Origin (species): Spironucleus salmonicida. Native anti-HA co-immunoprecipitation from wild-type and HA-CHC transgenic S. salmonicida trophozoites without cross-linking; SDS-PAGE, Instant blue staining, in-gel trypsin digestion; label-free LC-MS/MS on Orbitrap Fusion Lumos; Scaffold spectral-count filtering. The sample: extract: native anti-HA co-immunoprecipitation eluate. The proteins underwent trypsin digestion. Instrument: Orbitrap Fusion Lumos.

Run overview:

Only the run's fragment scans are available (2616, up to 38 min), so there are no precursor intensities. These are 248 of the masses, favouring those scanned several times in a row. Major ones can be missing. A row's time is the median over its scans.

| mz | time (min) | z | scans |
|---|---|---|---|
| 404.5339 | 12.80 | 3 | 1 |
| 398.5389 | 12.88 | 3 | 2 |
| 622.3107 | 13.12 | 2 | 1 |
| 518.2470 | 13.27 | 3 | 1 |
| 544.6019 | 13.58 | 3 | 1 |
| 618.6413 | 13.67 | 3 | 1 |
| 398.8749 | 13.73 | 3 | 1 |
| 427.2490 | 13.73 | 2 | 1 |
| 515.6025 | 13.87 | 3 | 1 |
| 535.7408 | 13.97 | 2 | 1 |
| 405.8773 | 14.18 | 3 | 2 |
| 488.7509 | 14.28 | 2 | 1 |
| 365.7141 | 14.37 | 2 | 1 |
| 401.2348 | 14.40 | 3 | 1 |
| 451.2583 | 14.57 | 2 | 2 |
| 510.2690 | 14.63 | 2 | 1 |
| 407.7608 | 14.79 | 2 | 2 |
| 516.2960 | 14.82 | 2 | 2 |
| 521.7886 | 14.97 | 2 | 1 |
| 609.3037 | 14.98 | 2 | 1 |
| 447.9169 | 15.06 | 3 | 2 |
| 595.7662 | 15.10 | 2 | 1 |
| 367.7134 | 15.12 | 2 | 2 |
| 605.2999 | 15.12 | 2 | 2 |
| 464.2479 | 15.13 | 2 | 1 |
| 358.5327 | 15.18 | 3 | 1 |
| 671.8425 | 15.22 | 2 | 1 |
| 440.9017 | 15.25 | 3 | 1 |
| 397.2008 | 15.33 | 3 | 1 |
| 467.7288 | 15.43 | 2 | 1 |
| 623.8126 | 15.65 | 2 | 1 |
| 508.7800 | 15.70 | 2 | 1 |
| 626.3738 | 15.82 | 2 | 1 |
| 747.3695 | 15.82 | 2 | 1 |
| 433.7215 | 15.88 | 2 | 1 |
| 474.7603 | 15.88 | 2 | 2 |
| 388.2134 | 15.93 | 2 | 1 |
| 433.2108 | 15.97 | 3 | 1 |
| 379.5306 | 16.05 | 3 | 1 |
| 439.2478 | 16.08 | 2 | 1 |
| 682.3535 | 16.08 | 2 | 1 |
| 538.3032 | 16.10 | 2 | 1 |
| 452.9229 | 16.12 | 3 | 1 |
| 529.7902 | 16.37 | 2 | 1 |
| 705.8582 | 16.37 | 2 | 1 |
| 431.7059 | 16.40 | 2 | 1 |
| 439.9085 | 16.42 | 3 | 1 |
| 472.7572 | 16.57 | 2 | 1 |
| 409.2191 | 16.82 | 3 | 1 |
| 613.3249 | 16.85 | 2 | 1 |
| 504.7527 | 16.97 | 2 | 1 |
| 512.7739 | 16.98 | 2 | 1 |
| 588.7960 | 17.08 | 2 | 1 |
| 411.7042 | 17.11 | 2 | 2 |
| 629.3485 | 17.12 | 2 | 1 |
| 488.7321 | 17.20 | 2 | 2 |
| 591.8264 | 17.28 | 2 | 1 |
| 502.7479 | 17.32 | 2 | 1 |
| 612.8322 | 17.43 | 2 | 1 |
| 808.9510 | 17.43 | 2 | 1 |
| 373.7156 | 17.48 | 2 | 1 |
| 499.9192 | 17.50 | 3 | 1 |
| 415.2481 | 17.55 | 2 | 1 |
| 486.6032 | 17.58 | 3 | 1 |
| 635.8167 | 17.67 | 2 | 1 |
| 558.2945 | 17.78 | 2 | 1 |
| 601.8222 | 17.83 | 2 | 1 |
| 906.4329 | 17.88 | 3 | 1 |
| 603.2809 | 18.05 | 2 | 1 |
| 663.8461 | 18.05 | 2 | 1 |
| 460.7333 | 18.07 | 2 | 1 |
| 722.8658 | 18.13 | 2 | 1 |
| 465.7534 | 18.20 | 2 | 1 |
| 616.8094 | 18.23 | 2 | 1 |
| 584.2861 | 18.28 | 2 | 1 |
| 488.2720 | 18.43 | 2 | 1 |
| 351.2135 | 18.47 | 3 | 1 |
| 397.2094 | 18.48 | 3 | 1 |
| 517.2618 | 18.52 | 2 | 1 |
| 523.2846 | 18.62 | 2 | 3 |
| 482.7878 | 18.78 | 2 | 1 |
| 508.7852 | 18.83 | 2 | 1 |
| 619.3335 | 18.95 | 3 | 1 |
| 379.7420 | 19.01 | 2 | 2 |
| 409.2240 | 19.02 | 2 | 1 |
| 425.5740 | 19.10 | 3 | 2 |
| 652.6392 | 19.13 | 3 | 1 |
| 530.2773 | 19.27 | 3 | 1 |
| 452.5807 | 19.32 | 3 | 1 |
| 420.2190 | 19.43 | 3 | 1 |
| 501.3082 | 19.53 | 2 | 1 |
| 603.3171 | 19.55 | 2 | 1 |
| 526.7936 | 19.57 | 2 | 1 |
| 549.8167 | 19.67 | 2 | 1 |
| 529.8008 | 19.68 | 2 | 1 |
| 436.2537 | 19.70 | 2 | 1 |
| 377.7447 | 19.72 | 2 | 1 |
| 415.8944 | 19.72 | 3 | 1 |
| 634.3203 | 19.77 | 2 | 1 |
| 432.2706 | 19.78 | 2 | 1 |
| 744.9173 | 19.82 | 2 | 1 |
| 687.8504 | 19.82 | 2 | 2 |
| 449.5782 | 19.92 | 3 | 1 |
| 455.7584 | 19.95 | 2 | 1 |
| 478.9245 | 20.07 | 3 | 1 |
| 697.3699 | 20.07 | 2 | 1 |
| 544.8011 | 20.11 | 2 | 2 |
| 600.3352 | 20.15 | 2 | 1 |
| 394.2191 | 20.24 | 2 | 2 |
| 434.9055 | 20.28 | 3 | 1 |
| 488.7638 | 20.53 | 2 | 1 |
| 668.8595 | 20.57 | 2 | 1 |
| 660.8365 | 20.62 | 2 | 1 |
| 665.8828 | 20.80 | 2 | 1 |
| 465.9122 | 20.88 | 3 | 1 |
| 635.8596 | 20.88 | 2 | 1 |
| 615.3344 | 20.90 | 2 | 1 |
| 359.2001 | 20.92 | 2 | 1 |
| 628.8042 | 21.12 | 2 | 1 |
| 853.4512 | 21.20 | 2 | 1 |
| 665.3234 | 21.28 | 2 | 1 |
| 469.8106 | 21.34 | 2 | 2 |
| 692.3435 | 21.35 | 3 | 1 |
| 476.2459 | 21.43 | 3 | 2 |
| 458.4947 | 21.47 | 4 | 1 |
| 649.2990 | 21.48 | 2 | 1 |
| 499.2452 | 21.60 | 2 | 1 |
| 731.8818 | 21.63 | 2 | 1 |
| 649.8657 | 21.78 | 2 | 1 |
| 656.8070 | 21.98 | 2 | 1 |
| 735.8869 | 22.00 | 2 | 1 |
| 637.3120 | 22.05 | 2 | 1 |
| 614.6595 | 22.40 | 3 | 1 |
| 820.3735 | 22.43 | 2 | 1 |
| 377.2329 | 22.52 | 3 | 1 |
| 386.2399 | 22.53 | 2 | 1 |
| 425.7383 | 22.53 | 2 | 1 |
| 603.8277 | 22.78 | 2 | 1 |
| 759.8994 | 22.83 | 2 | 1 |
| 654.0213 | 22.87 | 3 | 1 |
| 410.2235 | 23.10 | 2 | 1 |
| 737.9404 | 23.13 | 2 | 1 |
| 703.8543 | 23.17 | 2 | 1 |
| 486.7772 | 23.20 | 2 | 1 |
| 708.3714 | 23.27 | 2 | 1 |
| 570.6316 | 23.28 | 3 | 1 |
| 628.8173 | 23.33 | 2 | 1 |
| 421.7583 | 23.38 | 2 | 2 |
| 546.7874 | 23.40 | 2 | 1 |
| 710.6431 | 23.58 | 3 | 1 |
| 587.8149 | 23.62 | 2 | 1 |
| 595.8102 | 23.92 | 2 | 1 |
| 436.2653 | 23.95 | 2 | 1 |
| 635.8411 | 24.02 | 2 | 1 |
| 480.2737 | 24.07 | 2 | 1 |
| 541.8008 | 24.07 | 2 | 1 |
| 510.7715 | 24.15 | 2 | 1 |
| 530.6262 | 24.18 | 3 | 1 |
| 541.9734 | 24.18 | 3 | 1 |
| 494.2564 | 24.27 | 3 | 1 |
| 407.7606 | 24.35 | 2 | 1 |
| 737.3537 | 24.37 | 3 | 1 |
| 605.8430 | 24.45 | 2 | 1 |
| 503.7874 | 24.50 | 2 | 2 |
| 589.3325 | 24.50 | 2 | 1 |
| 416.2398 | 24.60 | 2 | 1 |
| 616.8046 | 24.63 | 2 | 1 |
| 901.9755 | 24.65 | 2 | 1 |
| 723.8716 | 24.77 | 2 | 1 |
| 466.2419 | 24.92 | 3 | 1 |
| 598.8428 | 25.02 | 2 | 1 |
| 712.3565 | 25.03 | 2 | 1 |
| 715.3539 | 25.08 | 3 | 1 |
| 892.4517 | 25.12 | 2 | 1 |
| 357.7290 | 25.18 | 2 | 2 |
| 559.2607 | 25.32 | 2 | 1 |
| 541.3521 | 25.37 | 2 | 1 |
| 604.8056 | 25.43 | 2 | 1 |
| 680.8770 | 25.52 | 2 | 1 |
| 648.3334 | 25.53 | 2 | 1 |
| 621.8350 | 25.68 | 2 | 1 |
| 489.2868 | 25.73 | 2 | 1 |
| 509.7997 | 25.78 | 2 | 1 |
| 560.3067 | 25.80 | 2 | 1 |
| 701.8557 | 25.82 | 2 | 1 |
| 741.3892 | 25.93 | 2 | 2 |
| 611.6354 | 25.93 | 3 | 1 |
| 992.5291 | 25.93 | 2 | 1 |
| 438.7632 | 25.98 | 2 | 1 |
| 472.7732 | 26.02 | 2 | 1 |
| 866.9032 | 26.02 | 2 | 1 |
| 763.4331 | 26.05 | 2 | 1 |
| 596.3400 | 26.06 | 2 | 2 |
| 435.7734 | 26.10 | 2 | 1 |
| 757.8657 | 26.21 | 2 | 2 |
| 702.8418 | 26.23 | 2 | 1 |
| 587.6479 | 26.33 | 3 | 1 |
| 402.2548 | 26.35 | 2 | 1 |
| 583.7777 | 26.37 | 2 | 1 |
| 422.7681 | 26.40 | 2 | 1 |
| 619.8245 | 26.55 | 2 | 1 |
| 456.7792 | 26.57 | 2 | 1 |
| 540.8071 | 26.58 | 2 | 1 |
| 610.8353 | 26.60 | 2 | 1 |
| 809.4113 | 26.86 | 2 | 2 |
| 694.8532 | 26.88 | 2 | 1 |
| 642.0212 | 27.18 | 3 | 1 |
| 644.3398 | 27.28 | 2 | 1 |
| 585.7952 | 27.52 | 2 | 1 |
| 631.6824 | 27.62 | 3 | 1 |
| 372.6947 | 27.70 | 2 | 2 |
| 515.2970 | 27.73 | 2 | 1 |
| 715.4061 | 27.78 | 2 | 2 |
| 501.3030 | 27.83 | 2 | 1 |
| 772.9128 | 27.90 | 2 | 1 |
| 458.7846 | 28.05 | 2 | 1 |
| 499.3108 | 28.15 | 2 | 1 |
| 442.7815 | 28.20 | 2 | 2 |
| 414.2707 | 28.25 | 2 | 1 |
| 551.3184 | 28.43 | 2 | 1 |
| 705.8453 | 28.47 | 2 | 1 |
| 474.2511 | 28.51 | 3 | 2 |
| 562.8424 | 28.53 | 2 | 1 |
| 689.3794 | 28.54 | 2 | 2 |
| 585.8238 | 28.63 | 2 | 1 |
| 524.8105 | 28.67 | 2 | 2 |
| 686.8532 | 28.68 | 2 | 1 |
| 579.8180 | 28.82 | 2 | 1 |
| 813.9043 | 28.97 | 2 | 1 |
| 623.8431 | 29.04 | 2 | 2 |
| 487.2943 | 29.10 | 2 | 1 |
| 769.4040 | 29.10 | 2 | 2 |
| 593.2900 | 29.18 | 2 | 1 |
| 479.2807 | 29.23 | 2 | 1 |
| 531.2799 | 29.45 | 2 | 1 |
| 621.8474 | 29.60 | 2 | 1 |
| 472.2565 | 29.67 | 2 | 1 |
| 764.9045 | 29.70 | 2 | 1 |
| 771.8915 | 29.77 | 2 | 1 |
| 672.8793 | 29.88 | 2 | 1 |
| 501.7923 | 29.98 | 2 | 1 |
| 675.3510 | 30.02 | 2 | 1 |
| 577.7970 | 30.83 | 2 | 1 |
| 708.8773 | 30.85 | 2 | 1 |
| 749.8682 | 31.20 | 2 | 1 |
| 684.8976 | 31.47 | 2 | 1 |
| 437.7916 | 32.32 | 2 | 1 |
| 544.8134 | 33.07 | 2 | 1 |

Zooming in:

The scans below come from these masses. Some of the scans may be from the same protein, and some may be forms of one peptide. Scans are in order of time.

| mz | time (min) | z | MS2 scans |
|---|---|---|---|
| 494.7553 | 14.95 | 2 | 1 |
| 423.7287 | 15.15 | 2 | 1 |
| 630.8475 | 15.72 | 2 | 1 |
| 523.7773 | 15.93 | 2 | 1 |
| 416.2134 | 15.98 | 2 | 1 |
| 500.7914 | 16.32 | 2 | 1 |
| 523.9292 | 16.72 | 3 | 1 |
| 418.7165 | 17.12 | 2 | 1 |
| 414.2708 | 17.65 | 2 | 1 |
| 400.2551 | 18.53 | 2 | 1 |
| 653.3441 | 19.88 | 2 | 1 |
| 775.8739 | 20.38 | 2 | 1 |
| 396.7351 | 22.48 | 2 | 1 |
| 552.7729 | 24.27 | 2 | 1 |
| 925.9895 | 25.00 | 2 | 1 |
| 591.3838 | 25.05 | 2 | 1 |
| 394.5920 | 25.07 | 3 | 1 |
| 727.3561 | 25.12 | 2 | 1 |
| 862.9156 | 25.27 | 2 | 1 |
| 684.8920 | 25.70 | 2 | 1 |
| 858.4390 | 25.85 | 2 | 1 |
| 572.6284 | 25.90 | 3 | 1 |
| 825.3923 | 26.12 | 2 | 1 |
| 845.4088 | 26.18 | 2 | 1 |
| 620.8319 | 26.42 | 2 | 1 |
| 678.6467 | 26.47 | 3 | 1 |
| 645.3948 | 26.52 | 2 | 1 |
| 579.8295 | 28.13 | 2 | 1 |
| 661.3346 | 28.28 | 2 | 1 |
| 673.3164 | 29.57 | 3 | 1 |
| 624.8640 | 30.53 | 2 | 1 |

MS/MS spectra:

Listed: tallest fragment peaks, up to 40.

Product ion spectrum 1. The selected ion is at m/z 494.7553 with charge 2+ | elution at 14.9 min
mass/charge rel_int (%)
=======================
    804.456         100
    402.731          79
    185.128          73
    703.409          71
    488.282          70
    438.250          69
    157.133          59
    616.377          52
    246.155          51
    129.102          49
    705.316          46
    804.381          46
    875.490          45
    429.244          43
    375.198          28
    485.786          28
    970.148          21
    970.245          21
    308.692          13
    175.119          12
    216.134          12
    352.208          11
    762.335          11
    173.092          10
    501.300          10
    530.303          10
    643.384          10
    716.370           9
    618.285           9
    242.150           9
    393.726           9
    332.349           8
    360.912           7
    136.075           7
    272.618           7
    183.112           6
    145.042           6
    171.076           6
Match: AIVSQEEGR
Match confidence: 99%
From: Centrosomal protein (SS50377_18814, V6LBY3)
Annotated peaks:
157.133 a2+
175.119 y1+
185.128 b2+
618.285 y5+
705.316 y6+
804.381 y7+

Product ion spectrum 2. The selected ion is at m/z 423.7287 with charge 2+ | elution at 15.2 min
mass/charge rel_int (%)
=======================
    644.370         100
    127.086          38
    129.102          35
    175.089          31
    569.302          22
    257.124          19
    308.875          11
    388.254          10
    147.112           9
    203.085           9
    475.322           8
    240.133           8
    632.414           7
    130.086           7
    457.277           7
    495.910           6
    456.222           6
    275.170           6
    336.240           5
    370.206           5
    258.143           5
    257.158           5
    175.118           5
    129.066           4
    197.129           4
Match: AMGAQIQK
Match confidence: 95%
From: Peptidase M14 like family protein (SS50377_11883, V6LW84)
Annotated peaks:
129.066 internal-GA
129.102 y1-H2O+
130.086 y1-NH3+
147.112 y1+
175.089 a2+
203.085 b2+
257.124 internal-GAQ
257.158 y2-H2O+
258.143 y2-NH3+
275.170 y2+
370.206 internal-QIQ
388.254 y3+
644.370 y6+

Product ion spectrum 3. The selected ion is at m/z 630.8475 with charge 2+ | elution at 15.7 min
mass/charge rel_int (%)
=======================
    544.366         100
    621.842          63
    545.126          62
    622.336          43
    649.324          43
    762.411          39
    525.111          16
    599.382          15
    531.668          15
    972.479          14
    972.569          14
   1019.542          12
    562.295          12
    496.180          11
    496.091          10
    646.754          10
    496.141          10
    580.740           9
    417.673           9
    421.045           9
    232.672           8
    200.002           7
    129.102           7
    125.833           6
Match: QIEKLSSSNVR
Match confidence: 90%
From: Ankyrin repeat-containing protein (SS50377_20800, A0A9P8S264)
Annotated peaks:
562.295 y5+
621.842 precursor-H2O++
622.336 precursor-NH3++
649.324 y6+
762.411 y7+
1019.542 y9+

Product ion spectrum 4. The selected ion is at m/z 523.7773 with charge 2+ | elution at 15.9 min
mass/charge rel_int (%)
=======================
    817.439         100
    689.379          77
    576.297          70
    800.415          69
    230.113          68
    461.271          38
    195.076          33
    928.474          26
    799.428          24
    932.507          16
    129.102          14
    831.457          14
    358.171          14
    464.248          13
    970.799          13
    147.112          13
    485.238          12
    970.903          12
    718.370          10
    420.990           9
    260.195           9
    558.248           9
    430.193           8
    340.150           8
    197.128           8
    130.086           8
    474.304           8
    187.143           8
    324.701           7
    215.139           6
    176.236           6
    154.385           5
Match: TQQIDSNIK
Match confidence: 99%
From: Uncharacterized protein (SS50377_11269, V6LY64)
Annotated peaks:
129.102 y1-H2O+
130.086 y1-NH3+
147.112 y1+
230.113 b2+
260.195 y2+
358.171 b3+
430.193 internal-IDSN
461.271 y4+
464.248 y8-H2O++
576.297 y5+
689.379 y6+
799.428 y7-H2O+
800.415 y7-NH3+
817.439 y7+
928.474 y8-NH3+

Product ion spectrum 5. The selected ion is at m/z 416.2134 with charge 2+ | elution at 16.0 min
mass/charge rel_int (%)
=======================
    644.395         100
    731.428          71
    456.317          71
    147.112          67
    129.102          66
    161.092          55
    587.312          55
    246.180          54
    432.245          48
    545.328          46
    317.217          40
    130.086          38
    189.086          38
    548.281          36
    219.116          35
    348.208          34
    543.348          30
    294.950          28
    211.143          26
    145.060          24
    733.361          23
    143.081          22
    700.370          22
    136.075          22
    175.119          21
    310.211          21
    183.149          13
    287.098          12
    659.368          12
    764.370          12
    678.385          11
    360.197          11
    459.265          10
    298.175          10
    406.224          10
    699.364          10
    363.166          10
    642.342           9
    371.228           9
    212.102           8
Match: DGNLDAVK
Match confidence: 99%
From: Ankyrin repeat-containing protein (SS50377_20800, A0A9P8S264)
Annotated peaks:
129.102 y1-H2O+
130.086 y1-NH3+
145.060 a2+
147.112 y1+
246.180 y2+
287.098 b3+
317.217 y3+
432.245 y4+
545.328 y5+
642.342 y6-NH3+
659.368 y6+
699.364 y7-NH3+

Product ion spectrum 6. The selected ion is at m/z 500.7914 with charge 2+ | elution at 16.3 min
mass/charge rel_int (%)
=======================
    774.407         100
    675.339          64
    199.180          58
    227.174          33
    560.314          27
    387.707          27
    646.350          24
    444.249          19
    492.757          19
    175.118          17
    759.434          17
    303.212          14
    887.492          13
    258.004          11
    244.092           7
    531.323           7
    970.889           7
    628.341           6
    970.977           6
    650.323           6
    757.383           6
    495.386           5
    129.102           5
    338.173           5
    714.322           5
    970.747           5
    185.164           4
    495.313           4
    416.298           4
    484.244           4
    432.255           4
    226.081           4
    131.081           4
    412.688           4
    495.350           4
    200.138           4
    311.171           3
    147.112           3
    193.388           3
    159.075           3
Match: LLVDQEKR
Match confidence: 99%
From: Ankyrin repeat-containing protein (SS50377_20800, A0A9P8S264)
Annotated peaks:
175.118 y1+
199.180 a2+
227.174 b2+
244.092 internal-DQ
303.212 y2+
338.173 y5++
387.707 y6++
432.255 y3+
444.249 y7++
560.314 y4+
675.339 y5+
757.383 y6-NH3+
774.407 y6+
887.492 y7+

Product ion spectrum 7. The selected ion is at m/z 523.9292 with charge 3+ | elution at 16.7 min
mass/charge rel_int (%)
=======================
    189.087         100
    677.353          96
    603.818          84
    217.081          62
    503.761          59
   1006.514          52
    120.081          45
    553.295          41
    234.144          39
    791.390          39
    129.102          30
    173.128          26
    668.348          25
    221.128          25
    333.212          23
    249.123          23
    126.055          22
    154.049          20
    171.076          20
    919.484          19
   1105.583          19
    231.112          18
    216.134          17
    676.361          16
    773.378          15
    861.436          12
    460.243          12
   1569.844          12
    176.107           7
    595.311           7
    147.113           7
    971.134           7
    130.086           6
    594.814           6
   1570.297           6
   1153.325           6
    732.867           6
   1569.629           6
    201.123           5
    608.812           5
Match: SEFTVSKDNTQVSK
Match confidence: 99%
From: Dynein axonemal intermediate chain 4 (SS50377_13409, V6M0E5)
Annotated peaks:
120.081 immonium F
129.102 y1-H2O+
130.086 y1-NH3+
147.113 y1+
173.128 internal-TV-CO
189.087 a2+
201.123 internal-TV
216.134 y2-H2O+
217.081 b2+
221.128 internal-FT-CO
231.112 internal-FT-H2O
234.144 y2+
249.123 internal-FT
333.212 y3+
460.243 y8++
503.761 y9++
553.295 y10++
594.814 y11-H2O++
595.311 y11-NH3++
603.818 y11++
668.348 y12-H2O++
676.361 y6+
677.353 y12++
732.867 y13-H2O++
773.378 y7-H2O+
791.390 y7+
919.484 y8+
1006.514 y9+
1105.583 y10+

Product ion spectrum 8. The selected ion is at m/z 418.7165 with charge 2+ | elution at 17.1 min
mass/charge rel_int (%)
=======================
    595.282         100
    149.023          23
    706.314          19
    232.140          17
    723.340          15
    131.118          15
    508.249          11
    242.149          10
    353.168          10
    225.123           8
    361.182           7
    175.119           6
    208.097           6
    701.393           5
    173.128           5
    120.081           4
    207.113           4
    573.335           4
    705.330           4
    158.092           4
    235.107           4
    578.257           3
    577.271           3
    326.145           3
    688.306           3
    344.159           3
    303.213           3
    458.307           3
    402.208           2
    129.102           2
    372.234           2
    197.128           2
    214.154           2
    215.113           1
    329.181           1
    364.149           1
Match: LQSFEGR
Match confidence: 99%
From: Dynein axonemal intermediate chain 4 (SS50377_13409, V6M0E5)
Annotated peaks:
120.081 immonium F
158.092 y1-NH3+
175.119 y1+
207.113 internal-SF-CO
214.154 a2+
215.113 y2-NH3+
225.123 b2-NH3+
232.140 y2+
235.107 internal-SF
242.149 b2+
329.181 b3+
344.159 y3-NH3+
353.168 y6-H2O++
361.182 y3+
364.149 internal-SFE
508.249 y4+
577.271 y5-H2O+
578.257 y5-NH3+
595.282 y5+
705.330 y6-H2O+
706.314 y6-NH3+
723.340 y6+

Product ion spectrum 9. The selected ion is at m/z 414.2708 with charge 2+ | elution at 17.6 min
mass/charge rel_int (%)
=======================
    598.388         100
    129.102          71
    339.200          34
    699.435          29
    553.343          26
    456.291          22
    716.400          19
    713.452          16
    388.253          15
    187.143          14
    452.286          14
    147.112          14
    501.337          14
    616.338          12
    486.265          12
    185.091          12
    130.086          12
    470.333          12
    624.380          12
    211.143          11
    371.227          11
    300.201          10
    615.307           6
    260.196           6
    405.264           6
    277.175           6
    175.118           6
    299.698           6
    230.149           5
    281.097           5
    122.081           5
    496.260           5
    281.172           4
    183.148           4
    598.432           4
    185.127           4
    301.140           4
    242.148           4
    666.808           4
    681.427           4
Match: KTPLQLK
Match confidence: 99%
From: Dynein axonemal intermediate chain 4 (SS50377_13409, V6M0E5)
Annotated peaks:
129.102 y1-H2O+
130.086 y1-NH3+
147.112 y1+
230.149 b2+
260.196 y2+
299.698 y5++
339.200 internal-PLQ
371.227 y3-NH3+
388.253 y3+
405.264 precursor-H2O++
452.286 internal-PLQL
501.337 y4+
598.388 y5+
681.427 b6+
699.435 y6+

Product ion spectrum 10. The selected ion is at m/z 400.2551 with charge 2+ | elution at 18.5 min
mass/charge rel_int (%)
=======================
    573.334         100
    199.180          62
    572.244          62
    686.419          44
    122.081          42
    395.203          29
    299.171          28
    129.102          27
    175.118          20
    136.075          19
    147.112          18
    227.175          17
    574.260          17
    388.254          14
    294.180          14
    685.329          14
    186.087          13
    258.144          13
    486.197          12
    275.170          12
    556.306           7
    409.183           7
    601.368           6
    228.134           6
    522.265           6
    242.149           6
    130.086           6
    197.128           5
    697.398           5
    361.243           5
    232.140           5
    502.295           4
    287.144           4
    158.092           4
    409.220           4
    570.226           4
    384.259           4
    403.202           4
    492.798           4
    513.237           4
Match: LIANLQK
Match confidence: 70%
Runners-up: IIANLQK 25%
The sequence fits with Ile and with Leu.
From: Dynein heavy chain (SS50377_12114, V6LU11)
Annotated peaks for the first candidate:
129.102 y1-H2O+
130.086 y1-NH3+
147.112 y1+
158.092 internal-AN-CO
186.087 internal-AN
199.180 a2+
227.175 b2+
228.134 internal-NL
242.149 internal-LQ
258.144 y2-NH3+
275.170 y2+
299.171 internal-IAN
388.254 y3+
502.295 y4+
556.306 y5-NH3+
573.334 y5+
686.419 y6+

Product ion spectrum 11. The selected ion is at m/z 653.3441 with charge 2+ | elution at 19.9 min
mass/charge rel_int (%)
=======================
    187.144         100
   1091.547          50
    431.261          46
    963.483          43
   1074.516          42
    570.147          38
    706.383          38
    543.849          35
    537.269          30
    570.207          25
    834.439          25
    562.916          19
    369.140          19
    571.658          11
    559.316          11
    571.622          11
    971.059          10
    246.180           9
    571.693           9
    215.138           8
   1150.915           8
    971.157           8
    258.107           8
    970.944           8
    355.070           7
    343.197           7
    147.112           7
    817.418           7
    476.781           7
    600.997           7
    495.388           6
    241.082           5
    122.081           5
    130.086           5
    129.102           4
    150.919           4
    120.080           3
Match: TIQEQFQGQVK
Match confidence: 99%
From: Uncharacterized protein (SS50377_11269, V6LY64)
Annotated peaks:
120.080 immonium F
129.102 y1-H2O+
130.086 y1-NH3+
147.112 y1+
187.144 a2+
215.138 b2+
246.180 y2+
258.107 internal-QE
343.197 b3+
431.261 y4+
537.269 y9-H2O++
559.316 y5+
706.383 y6+
817.418 y7-NH3+
834.439 y7+
963.483 y8+
1074.516 y9-NH3+
1091.547 y9+

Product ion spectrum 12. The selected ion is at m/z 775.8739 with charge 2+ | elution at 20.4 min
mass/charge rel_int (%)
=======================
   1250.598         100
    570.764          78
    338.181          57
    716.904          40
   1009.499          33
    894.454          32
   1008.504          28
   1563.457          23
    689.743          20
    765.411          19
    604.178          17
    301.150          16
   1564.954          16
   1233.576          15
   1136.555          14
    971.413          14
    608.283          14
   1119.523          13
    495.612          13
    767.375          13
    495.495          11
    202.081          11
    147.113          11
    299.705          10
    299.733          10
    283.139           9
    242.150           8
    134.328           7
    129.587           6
Match: NSVNQNEQTEFIK
Match confidence: 99%
From: Uncharacterized protein (SS50377_13628, V6LP52)
Annotated peaks:
147.113 y1+
202.081 b2+
283.139 b3-H2O+
301.150 b3+
765.411 y6+
894.454 y7+
1008.504 y8+
1009.499 y8+ 13C
1119.523 y9-NH3+
1136.555 y9+
1233.576 y10-NH3+
1250.598 y10+

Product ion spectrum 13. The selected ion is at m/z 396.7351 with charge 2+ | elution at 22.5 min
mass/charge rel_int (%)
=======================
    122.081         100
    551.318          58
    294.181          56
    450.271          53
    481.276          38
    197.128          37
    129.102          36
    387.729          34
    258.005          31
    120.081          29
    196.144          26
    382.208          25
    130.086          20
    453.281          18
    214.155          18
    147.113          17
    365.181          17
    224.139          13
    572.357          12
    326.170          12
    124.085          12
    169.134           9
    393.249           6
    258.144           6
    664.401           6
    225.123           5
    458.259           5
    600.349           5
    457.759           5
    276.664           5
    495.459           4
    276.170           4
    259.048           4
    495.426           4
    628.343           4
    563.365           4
Match: QLTGVFK
Match confidence: 99%
From: Uncharacterized protein (SS50377_17842, V6LP75)
Annotated peaks:
120.081 immonium F
129.102 y1-H2O+
130.086 y1-NH3+
147.113 y1+
214.155 a2+
224.139 b2-H2O+
225.123 b2-NH3+
258.144 internal-TGV
276.170 y2-H2O+
294.181 y2+
326.170 b3-NH3+
382.208 b4-H2O+
387.729 precursor-H2O++
393.249 y3+
450.271 y4+
481.276 b5-H2O+
551.318 y5+
628.343 b6-H2O+
664.401 y6+

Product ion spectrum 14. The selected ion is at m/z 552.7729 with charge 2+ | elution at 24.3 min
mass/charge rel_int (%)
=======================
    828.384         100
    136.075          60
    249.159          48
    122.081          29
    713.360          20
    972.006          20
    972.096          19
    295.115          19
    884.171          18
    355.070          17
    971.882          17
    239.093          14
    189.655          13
Match: YLDANFYAK
Match confidence: 65%
From: Uncharacterized protein (SS50377_13628, V6LP52), if the peptide is right
Annotated peaks:
136.075 immonium Y
249.159 a2+
713.360 y6+
828.384 y7+

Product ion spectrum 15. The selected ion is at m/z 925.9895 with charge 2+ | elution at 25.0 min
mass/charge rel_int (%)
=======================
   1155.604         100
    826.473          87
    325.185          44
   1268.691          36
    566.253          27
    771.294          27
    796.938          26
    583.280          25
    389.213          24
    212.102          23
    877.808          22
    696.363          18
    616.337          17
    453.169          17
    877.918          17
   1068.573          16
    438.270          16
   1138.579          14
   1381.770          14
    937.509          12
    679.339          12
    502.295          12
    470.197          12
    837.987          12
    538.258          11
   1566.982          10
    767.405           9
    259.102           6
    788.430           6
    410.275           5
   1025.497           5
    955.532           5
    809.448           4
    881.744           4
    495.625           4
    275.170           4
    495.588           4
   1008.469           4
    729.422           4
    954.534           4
Match: SGNPNLISNQPLNINGAK
Match confidence: 99%
From: Uncharacterized protein (SS50377_17842, V6LP75)
Annotated peaks:
212.102 internal-NP
259.102 b3+
275.170 y3+
325.185 internal-PNL
389.213 y4+
438.270 internal-PNLI
453.169 b5-NH3+
470.197 b5+
502.295 y5+
566.253 b6-NH3+
583.280 b6+
616.337 y6+
679.339 b7-NH3+
696.363 b7+
729.422 y7+
788.430 y15-NH3++
796.938 y15++
809.448 y8-NH3+
826.473 y8+
937.509 y9-NH3+
954.534 y9+
955.532 y9+ 13C
1008.469 b10-NH3+
1025.497 b10+
1068.573 y10+
1138.579 y11-NH3+
1155.604 y11+
1268.691 y12+
1381.770 y13+

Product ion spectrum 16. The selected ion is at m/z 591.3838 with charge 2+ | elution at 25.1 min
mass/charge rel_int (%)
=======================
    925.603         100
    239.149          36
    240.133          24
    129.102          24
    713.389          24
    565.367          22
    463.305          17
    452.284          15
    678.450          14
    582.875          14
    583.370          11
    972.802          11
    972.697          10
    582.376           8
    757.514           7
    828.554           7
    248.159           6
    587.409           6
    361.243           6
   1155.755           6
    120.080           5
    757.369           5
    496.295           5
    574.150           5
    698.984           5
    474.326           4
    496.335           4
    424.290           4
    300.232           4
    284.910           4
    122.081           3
Match: QKPAGLLIITK
Match confidence: 99%
From: Inorganic diphosphatase (SS50377_12506, V6LS84)
Annotated peaks:
129.102 y1-H2O+
239.149 b2-H2O+
240.133 b2-NH3+
248.159 y2+
361.243 y3+
452.284 internal-PAGLL
463.305 y9++
474.326 y4+
565.367 internal-PAGLLI
582.376 precursor-H2O++
587.409 y5+
757.514 y7+
828.554 y8+
925.603 y9+

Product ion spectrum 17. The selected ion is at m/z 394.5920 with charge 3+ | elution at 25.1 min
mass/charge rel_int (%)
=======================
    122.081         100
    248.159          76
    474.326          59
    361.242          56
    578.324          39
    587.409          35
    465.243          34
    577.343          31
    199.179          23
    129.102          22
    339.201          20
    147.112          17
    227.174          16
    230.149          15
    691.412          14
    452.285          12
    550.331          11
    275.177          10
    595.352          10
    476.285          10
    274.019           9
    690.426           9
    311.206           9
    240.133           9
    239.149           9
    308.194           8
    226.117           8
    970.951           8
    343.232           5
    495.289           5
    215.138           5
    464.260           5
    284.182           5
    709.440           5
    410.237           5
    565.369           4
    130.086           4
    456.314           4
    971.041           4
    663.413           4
The same neutral mass as scan 16, in a different charge state and at about the same time. Recurring here: that scan's y2+, y3+, y4+ and y5+.
Match: QKPAGLLIITK
Match confidence: 99%
From: Inorganic diphosphatase (SS50377_12506, V6LS84)
Annotated peaks:
129.102 y1-H2O+
130.086 y1-NH3+
147.112 y1+
199.179 internal-LL-CO
215.138 internal-IT
226.117 internal-PAG
227.174 internal-LL
230.149 y2-H2O+
239.149 b2-H2O+
240.133 b2-NH3+
248.159 y2+
339.201 internal-PAGL
343.232 y3-H2O+
361.242 y3+
452.285 internal-PAGLL
456.314 y4-H2O+
464.260 b5-H2O+
465.243 b5-NH3+
474.326 y4+
565.369 internal-PAGLLI
577.343 b6-H2O+
578.324 b6-NH3+
587.409 y5+
595.352 b6+
690.426 b7-H2O+
691.412 b7-NH3+

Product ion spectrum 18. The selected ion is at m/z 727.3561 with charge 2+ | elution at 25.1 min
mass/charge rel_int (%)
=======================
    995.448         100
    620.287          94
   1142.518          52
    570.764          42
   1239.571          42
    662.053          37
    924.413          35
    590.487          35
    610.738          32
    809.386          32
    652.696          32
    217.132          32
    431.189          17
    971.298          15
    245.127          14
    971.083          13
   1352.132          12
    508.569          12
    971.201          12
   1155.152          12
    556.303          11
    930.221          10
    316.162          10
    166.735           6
Match: LTPFADSNQFASR
Match confidence: 90%
From: Uncharacterized protein (SS50377_13454, V6LSG4)
Annotated peaks:
217.132 internal-PF-CO
245.127 internal-PF
316.162 y3-NH3+
431.189 internal-PFAD
620.287 y11++
809.386 y7+
924.413 y8+
995.448 y9+
1142.518 y10+
1239.571 y11+

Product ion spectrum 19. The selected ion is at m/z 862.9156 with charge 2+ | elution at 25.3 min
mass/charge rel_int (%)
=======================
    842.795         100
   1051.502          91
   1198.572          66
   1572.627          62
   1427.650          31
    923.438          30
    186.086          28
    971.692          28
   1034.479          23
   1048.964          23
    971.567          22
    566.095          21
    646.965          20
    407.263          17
Match: GQLNNFQDENSAFIK
Match confidence: 90%
From: Ankyrin repeat-containing protein (SS50377_20800, A0A9P8S264)
Annotated peaks:
186.086 b2+
407.263 y3+
923.438 y8+
1034.479 y9-NH3+
1051.502 y9+
1198.572 y10+

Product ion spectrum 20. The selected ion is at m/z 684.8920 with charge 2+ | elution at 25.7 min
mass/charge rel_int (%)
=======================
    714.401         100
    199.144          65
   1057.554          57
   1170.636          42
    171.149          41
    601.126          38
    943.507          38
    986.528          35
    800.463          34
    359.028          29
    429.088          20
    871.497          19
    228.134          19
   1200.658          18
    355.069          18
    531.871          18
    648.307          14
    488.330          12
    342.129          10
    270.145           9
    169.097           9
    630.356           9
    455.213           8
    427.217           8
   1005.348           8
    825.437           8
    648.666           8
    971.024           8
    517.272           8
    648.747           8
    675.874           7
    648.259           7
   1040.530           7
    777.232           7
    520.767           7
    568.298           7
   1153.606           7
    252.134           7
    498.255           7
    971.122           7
Match: VVINTQPEDIIK
Match confidence: 90%
From: Dynein heavy chain (SS50377_12114, V6LU11)
Annotated peaks:
171.149 a2+
199.144 b2+
228.134 internal-IN
342.129 internal-PED
455.213 internal-PEDI
520.767 y9-NH3++
568.298 internal-PEDII
714.401 y6+
825.437 y7-NH3+
943.507 y8+
1040.530 y9-NH3+
1057.554 y9+
1153.606 y10-NH3+
1170.636 y10+

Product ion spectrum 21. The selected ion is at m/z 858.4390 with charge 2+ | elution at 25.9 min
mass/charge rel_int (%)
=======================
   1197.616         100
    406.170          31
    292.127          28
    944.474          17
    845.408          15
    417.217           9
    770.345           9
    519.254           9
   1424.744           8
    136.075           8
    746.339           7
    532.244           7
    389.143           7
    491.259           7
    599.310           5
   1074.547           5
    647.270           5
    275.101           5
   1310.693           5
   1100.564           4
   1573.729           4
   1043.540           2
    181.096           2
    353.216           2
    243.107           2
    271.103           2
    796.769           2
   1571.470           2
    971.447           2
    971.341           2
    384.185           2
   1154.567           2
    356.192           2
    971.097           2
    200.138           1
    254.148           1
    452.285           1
Match: YQNLPGVVVVDDNQR
Match confidence: 99%
From: Inorganic diphosphatase (SS50377_12506, V6LS84)
Annotated peaks:
136.075 immonium Y
243.107 internal-QN
254.148 internal-PGV
275.101 b2-NH3+
292.127 b2+
353.216 internal-PGVV
356.192 internal-QNL
389.143 b3-NH3+
406.170 b3+
417.217 y3+
452.285 internal-PGVVV
491.259 a4+
519.254 b4+
532.244 y4+
599.310 y11++
647.270 y5+
746.339 y6+
845.408 y7+
944.474 y8+
1043.540 y9+
1100.564 y10+
1197.616 y11+
1310.693 y12+
1424.744 y13+

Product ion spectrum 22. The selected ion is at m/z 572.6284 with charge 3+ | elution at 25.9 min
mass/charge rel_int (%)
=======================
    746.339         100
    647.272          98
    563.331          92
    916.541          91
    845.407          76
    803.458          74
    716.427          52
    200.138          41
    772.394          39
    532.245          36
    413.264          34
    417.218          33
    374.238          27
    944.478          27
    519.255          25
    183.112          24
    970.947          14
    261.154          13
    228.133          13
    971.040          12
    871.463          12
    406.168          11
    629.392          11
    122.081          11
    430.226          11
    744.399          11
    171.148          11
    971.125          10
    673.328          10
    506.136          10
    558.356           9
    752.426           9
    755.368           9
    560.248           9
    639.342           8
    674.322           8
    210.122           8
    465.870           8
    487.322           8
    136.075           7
Same neutral mass as scan 21, at another charge and at about the same time. Recurring here: scan 21's b3+, b4+, y3+, y4+, y5+, y6+, y7+ and y8+.
Match: YQNLPGVVVVDDNQR
Match confidence: 99%
From: Inorganic diphosphatase (SS50377_12506, V6LS84)
Annotated peaks:
136.075 immonium Y
200.138 internal-NL-CO
228.133 internal-NL
406.168 b3+
417.218 y3+
519.255 b4+
532.245 y4+
647.272 y5+
673.328 b6+
744.399 a7+
746.339 y6+
755.368 b7-NH3+
772.394 b7+
845.407 y7+
871.463 b8+
944.478 y8+

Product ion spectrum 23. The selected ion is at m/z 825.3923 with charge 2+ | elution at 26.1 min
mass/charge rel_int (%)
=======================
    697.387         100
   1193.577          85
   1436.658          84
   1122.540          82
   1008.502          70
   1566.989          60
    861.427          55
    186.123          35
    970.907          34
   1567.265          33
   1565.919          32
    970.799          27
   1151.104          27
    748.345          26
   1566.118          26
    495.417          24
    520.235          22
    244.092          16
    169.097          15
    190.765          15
Match: NVDQANFLEVESER
Match confidence: 99%
From: Dynein axonemal intermediate chain 4 (SS50377_13409, V6M0E5)
Annotated peaks:
186.123 a2+
244.092 internal-DQ
520.235 y4+
748.345 y6+
861.427 y7+
1008.502 y8+
1122.540 y9+
1193.577 y10+
1436.658 y12+

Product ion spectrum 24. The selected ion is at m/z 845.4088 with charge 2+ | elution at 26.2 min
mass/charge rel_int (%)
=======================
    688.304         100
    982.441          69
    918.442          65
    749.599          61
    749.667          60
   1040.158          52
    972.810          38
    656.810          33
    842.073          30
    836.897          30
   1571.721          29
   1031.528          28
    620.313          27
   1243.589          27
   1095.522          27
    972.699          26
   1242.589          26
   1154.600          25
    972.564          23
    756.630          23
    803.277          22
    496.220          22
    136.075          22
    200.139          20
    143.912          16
Match: QVGYFITM(+15.99)NPGYAGR
Match confidence: 90%
From: Dynein heavy chain (SS50377_12114, V6LU11)
Annotated peaks:
136.075 immonium Y
200.139 a2+
620.313 y6+
836.897 precursor-NH3++
918.442 y9-CH4SO+
982.441 y9+
1031.528 y10-CH4SO+
1095.522 y10+
1242.589 y11+
1243.589 y11+ 13C

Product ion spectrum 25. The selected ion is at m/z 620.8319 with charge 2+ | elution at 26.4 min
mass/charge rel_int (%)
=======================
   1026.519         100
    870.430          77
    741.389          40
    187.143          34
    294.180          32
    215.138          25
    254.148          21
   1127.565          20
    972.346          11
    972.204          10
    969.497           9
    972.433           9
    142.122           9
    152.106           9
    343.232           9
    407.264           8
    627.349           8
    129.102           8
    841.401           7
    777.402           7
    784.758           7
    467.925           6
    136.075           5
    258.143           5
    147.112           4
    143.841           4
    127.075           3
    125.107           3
Match: LTGVENGYIFK
Match confidence: 99%
From: Dynein axonemal intermediate chain 4 (SS50377_13409, V6M0E5)
Annotated peaks:
129.102 y1-H2O+
136.075 immonium Y
147.112 y1+
187.143 a2+
215.138 b2+
254.148 b3-H2O+
258.143 internal-TGV
294.180 y2+
407.264 y3+
627.349 y5+
741.389 y6+
870.430 y7+
969.497 y8+
1026.519 y9+
1127.565 y10+

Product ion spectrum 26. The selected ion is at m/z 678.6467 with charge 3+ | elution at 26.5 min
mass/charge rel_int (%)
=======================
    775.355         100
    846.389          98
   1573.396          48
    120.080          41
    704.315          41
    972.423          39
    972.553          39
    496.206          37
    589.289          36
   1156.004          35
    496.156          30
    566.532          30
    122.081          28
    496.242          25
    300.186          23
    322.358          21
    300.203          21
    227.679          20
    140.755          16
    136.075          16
Match: TFYM(+15.99)QAPSVFAADGQDAAK
Match confidence: 60%
From: Dynein axonemal intermediate chain 4 (SS50377_13409, V6M0E5), if the peptide is right
Annotated peaks:
120.080 immonium F
136.075 immonium Y
589.289 y6+
704.315 y7+
775.355 y8+
846.389 y9+

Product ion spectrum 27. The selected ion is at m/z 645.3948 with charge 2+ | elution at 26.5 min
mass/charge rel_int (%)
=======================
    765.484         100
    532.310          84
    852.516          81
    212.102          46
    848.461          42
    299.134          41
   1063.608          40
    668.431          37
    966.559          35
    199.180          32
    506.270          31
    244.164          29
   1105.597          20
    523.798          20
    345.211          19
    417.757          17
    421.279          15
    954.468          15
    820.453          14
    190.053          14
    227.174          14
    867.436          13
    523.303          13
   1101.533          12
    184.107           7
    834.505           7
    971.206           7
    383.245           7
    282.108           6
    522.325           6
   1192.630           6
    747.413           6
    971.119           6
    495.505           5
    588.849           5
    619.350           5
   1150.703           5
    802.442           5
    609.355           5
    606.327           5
Match: ILPNSPPIITPK
Match confidence: 99%
From: Uncharacterized protein (SS50377_13628, V6LP52)
Annotated peaks:
184.107 internal-PN-CO
199.180 a2+
212.102 internal-PN
227.174 b2+
244.164 y2+
299.134 internal-PNS
345.211 y3+
383.245 y7++
417.757 y8-H2O++
421.279 internal-PPII
522.325 internal-PPIIT
523.303 y10-H2O++
523.798 y10-NH3++
532.310 y10++
588.849 y11++
668.431 y6+
765.484 y7+
834.505 y8-H2O+
852.516 y8+
966.559 y9+
1063.608 y10+
Looks chimeric with: VSSGITQIPFSR, charge 2, m/z 646.35; its peaks: y4+ 506.270, y5+ 619.350, y6+ 747.413, y7+ 848.461, y10+ 1105.597, y11+ 1192.630

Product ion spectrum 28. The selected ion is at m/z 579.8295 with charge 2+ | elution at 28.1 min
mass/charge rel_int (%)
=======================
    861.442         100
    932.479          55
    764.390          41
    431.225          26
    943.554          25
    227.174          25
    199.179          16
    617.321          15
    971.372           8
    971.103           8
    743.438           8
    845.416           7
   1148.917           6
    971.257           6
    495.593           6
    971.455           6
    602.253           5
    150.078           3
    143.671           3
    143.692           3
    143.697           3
Match: LLAPFENNLK
Match confidence: 90%
From: Ankyrin repeat-containing protein (SS50377_20800, A0A9P8S264)
Annotated peaks:
199.179 a2+
227.174 b2+
431.225 y7++
602.253 internal-PFENN
617.321 y5+
764.390 y6+
861.442 y7+
932.479 y8+

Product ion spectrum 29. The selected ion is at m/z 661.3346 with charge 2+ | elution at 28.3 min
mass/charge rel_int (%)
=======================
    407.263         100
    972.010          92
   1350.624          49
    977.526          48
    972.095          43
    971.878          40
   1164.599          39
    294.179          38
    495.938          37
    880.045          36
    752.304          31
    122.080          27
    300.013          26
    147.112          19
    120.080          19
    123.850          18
Match: ASGEDDQLVLFK
Match confidence: 90%
From: Uncharacterized protein (SS50377_13333, V6LQK3)
Annotated peaks:
120.080 immonium F
147.112 y1+
294.179 y2+
407.263 y3+
977.526 y8+

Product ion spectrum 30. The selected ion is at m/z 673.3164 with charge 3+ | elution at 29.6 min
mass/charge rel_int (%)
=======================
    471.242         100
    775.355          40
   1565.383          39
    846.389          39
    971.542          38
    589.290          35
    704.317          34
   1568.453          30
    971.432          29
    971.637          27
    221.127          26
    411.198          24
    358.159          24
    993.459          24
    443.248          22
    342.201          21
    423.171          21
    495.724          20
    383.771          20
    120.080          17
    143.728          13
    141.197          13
Match: TFYMQAPSVFAADGQDAAK
Match confidence: 90%
From: Dynein axonemal intermediate chain 4 (SS50377_13409, V6M0E5)
Annotated peaks:
120.080 immonium F
221.127 a2+
589.290 y6+
704.317 y7+
775.355 y8+
846.389 y9+
993.459 y10+

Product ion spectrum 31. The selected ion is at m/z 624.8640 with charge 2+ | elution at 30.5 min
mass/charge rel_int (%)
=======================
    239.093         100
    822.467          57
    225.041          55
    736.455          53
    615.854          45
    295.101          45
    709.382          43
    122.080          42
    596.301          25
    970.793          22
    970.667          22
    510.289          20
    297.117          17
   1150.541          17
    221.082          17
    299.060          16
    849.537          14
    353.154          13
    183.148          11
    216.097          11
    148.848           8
Match: QSSPIILYLSK
Match confidence: 90%
From: Inorganic diphosphatase (SS50377_12506, V6LS84)
Annotated peaks:
216.097 b2+
510.289 y4+
615.854 precursor-H2O++
736.455 y6+
849.537 y7+

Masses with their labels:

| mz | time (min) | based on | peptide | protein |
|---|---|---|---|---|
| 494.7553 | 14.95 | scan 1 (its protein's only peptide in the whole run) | AIVSQEEGR | Centrosomal protein (V6LBY3) (rests on one peptide) |
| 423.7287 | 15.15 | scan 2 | AMGAQIQK | Peptidase M14 like family protein (V6LW84) |
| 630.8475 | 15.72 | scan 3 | QIEKLSSSNVR | Ankyrin repeat-containing protein (A0A9P8S264) |
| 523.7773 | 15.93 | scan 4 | TQQIDSNIK | Uncharacterized protein (V6LY64) |
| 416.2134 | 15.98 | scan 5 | DGNLDAVK | Ankyrin repeat-containing protein (A0A9P8S264) |
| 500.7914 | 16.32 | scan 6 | LLVDQEKR | Ankyrin repeat-containing protein (A0A9P8S264) |
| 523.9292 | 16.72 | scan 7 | SEFTVSKDNTQVSK | Dynein axonemal intermediate chain 4 (V6M0E5) |
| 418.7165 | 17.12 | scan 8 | LQSFEGR | Dynein axonemal intermediate chain 4 (V6M0E5) |
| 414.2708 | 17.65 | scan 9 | KTPLQLK | Dynein axonemal intermediate chain 4 (V6M0E5) |
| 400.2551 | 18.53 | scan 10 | LIANLQK (I or L uncertain) | Dynein heavy chain (V6LU11) |
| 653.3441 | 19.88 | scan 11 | TIQEQFQGQVK | Uncharacterized protein (V6LY64) |
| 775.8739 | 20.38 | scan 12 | NSVNQNEQTEFIK | Uncharacterized protein (V6LP52) |
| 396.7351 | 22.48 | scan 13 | QLTGVFK | Uncharacterized protein (V6LP75) |
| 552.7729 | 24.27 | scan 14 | YLDANFYAK (uncertain) | Uncharacterized protein (V6LP52), if the peptide is right |
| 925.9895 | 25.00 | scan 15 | SGNPNLISNQPLNINGAK | Uncharacterized protein (V6LP75) |
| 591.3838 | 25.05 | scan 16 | QKPAGLLIITK | Inorganic diphosphatase (V6LS84) |
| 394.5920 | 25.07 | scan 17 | QKPAGLLIITK | Inorganic diphosphatase (V6LS84) |
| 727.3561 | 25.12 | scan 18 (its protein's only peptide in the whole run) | LTPFADSNQFASR | Uncharacterized protein (V6LSG4) (rests on one peptide) |
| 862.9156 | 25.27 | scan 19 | GQLNNFQDENSAFIK | Ankyrin repeat-containing protein (A0A9P8S264) |
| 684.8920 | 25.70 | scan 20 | VVINTQPEDIIK | Dynein heavy chain (V6LU11) |
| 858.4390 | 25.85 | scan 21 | YQNLPGVVVVDDNQR | Inorganic diphosphatase (V6LS84) |
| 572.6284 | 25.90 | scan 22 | YQNLPGVVVVDDNQR | Inorganic diphosphatase (V6LS84) |
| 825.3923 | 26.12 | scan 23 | NVDQANFLEVESER | Dynein axonemal intermediate chain 4 (V6M0E5) |
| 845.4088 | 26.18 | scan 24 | QVGYFITM(+15.99)NPGYAGR | Dynein heavy chain (V6LU11) |
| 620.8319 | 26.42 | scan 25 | LTGVENGYIFK | Dynein axonemal intermediate chain 4 (V6M0E5) |
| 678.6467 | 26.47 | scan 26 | TFYM(+15.99)QAPSVFAADGQDAAK (uncertain) | Dynein axonemal intermediate chain 4 (V6M0E5), if the peptide is right |
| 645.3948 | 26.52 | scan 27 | ILPNSPPIITPK | Uncharacterized protein (V6LP52) |
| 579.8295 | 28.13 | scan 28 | LLAPFENNLK | Ankyrin repeat-containing protein (A0A9P8S264) |
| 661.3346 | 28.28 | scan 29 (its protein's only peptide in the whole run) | ASGEDDQLVLFK | Uncharacterized protein (V6LQK3) (rests on one peptide) |
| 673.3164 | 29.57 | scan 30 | TFYMQAPSVFAADGQDAAK | Dynein axonemal intermediate chain 4 (V6M0E5) |
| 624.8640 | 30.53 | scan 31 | QSSPIILYLSK | Inorganic diphosphatase (V6LS84) |

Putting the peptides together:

- Scans 3, 5, 6, 19 and 28: 5 peptides of Ankyrin repeat-containing protein (SS50377_20800, A0A9P8S264). These scans cover residues 85-94, 158-172, 251-266 and 315-325 of its 5176 residues.
- Scans 4 and 11: 2 peptides of Uncharacterized protein (SS50377_11269, V6LY64). These scans cover residues 345-353 and 772-782 of its 810 residues.
- Scans 7, 8, 9, 23, 25 and 30: 6 peptides of Dynein axonemal intermediate chain 4 (SS50377_13409, V6M0E5). These scans cover residues 54-72, 233-239, 288-308 and 693-717 of its 730 residues. Scan 26 may belong here too.
- Scans 10, 20 and 24: 3 peptides of Dynein heavy chain (SS50377_12114, V6LU11). These scans cover residues 220-231, 1492-1498 and 2193-2207 of its 2296 residues.
- Scans 12 and 27: 2 peptides of Uncharacterized protein (SS50377_13628, V6LP52). These scans cover residues 329-340 and 495-507 of its 731 residues. Scan 14 may belong here too.
- Scans 13 and 15: 2 peptides of Uncharacterized protein (SS50377_17842, V6LP75). These scans cover residues 108-125 and 408-414 of its 530 residues.
- Scans 16, 17, 21, 22 and 31: 3 peptides of Inorganic diphosphatase (SS50377_12506, V6LS84). These scans cover residues 203-213, 262-272 and 294-308 of its 560 residues.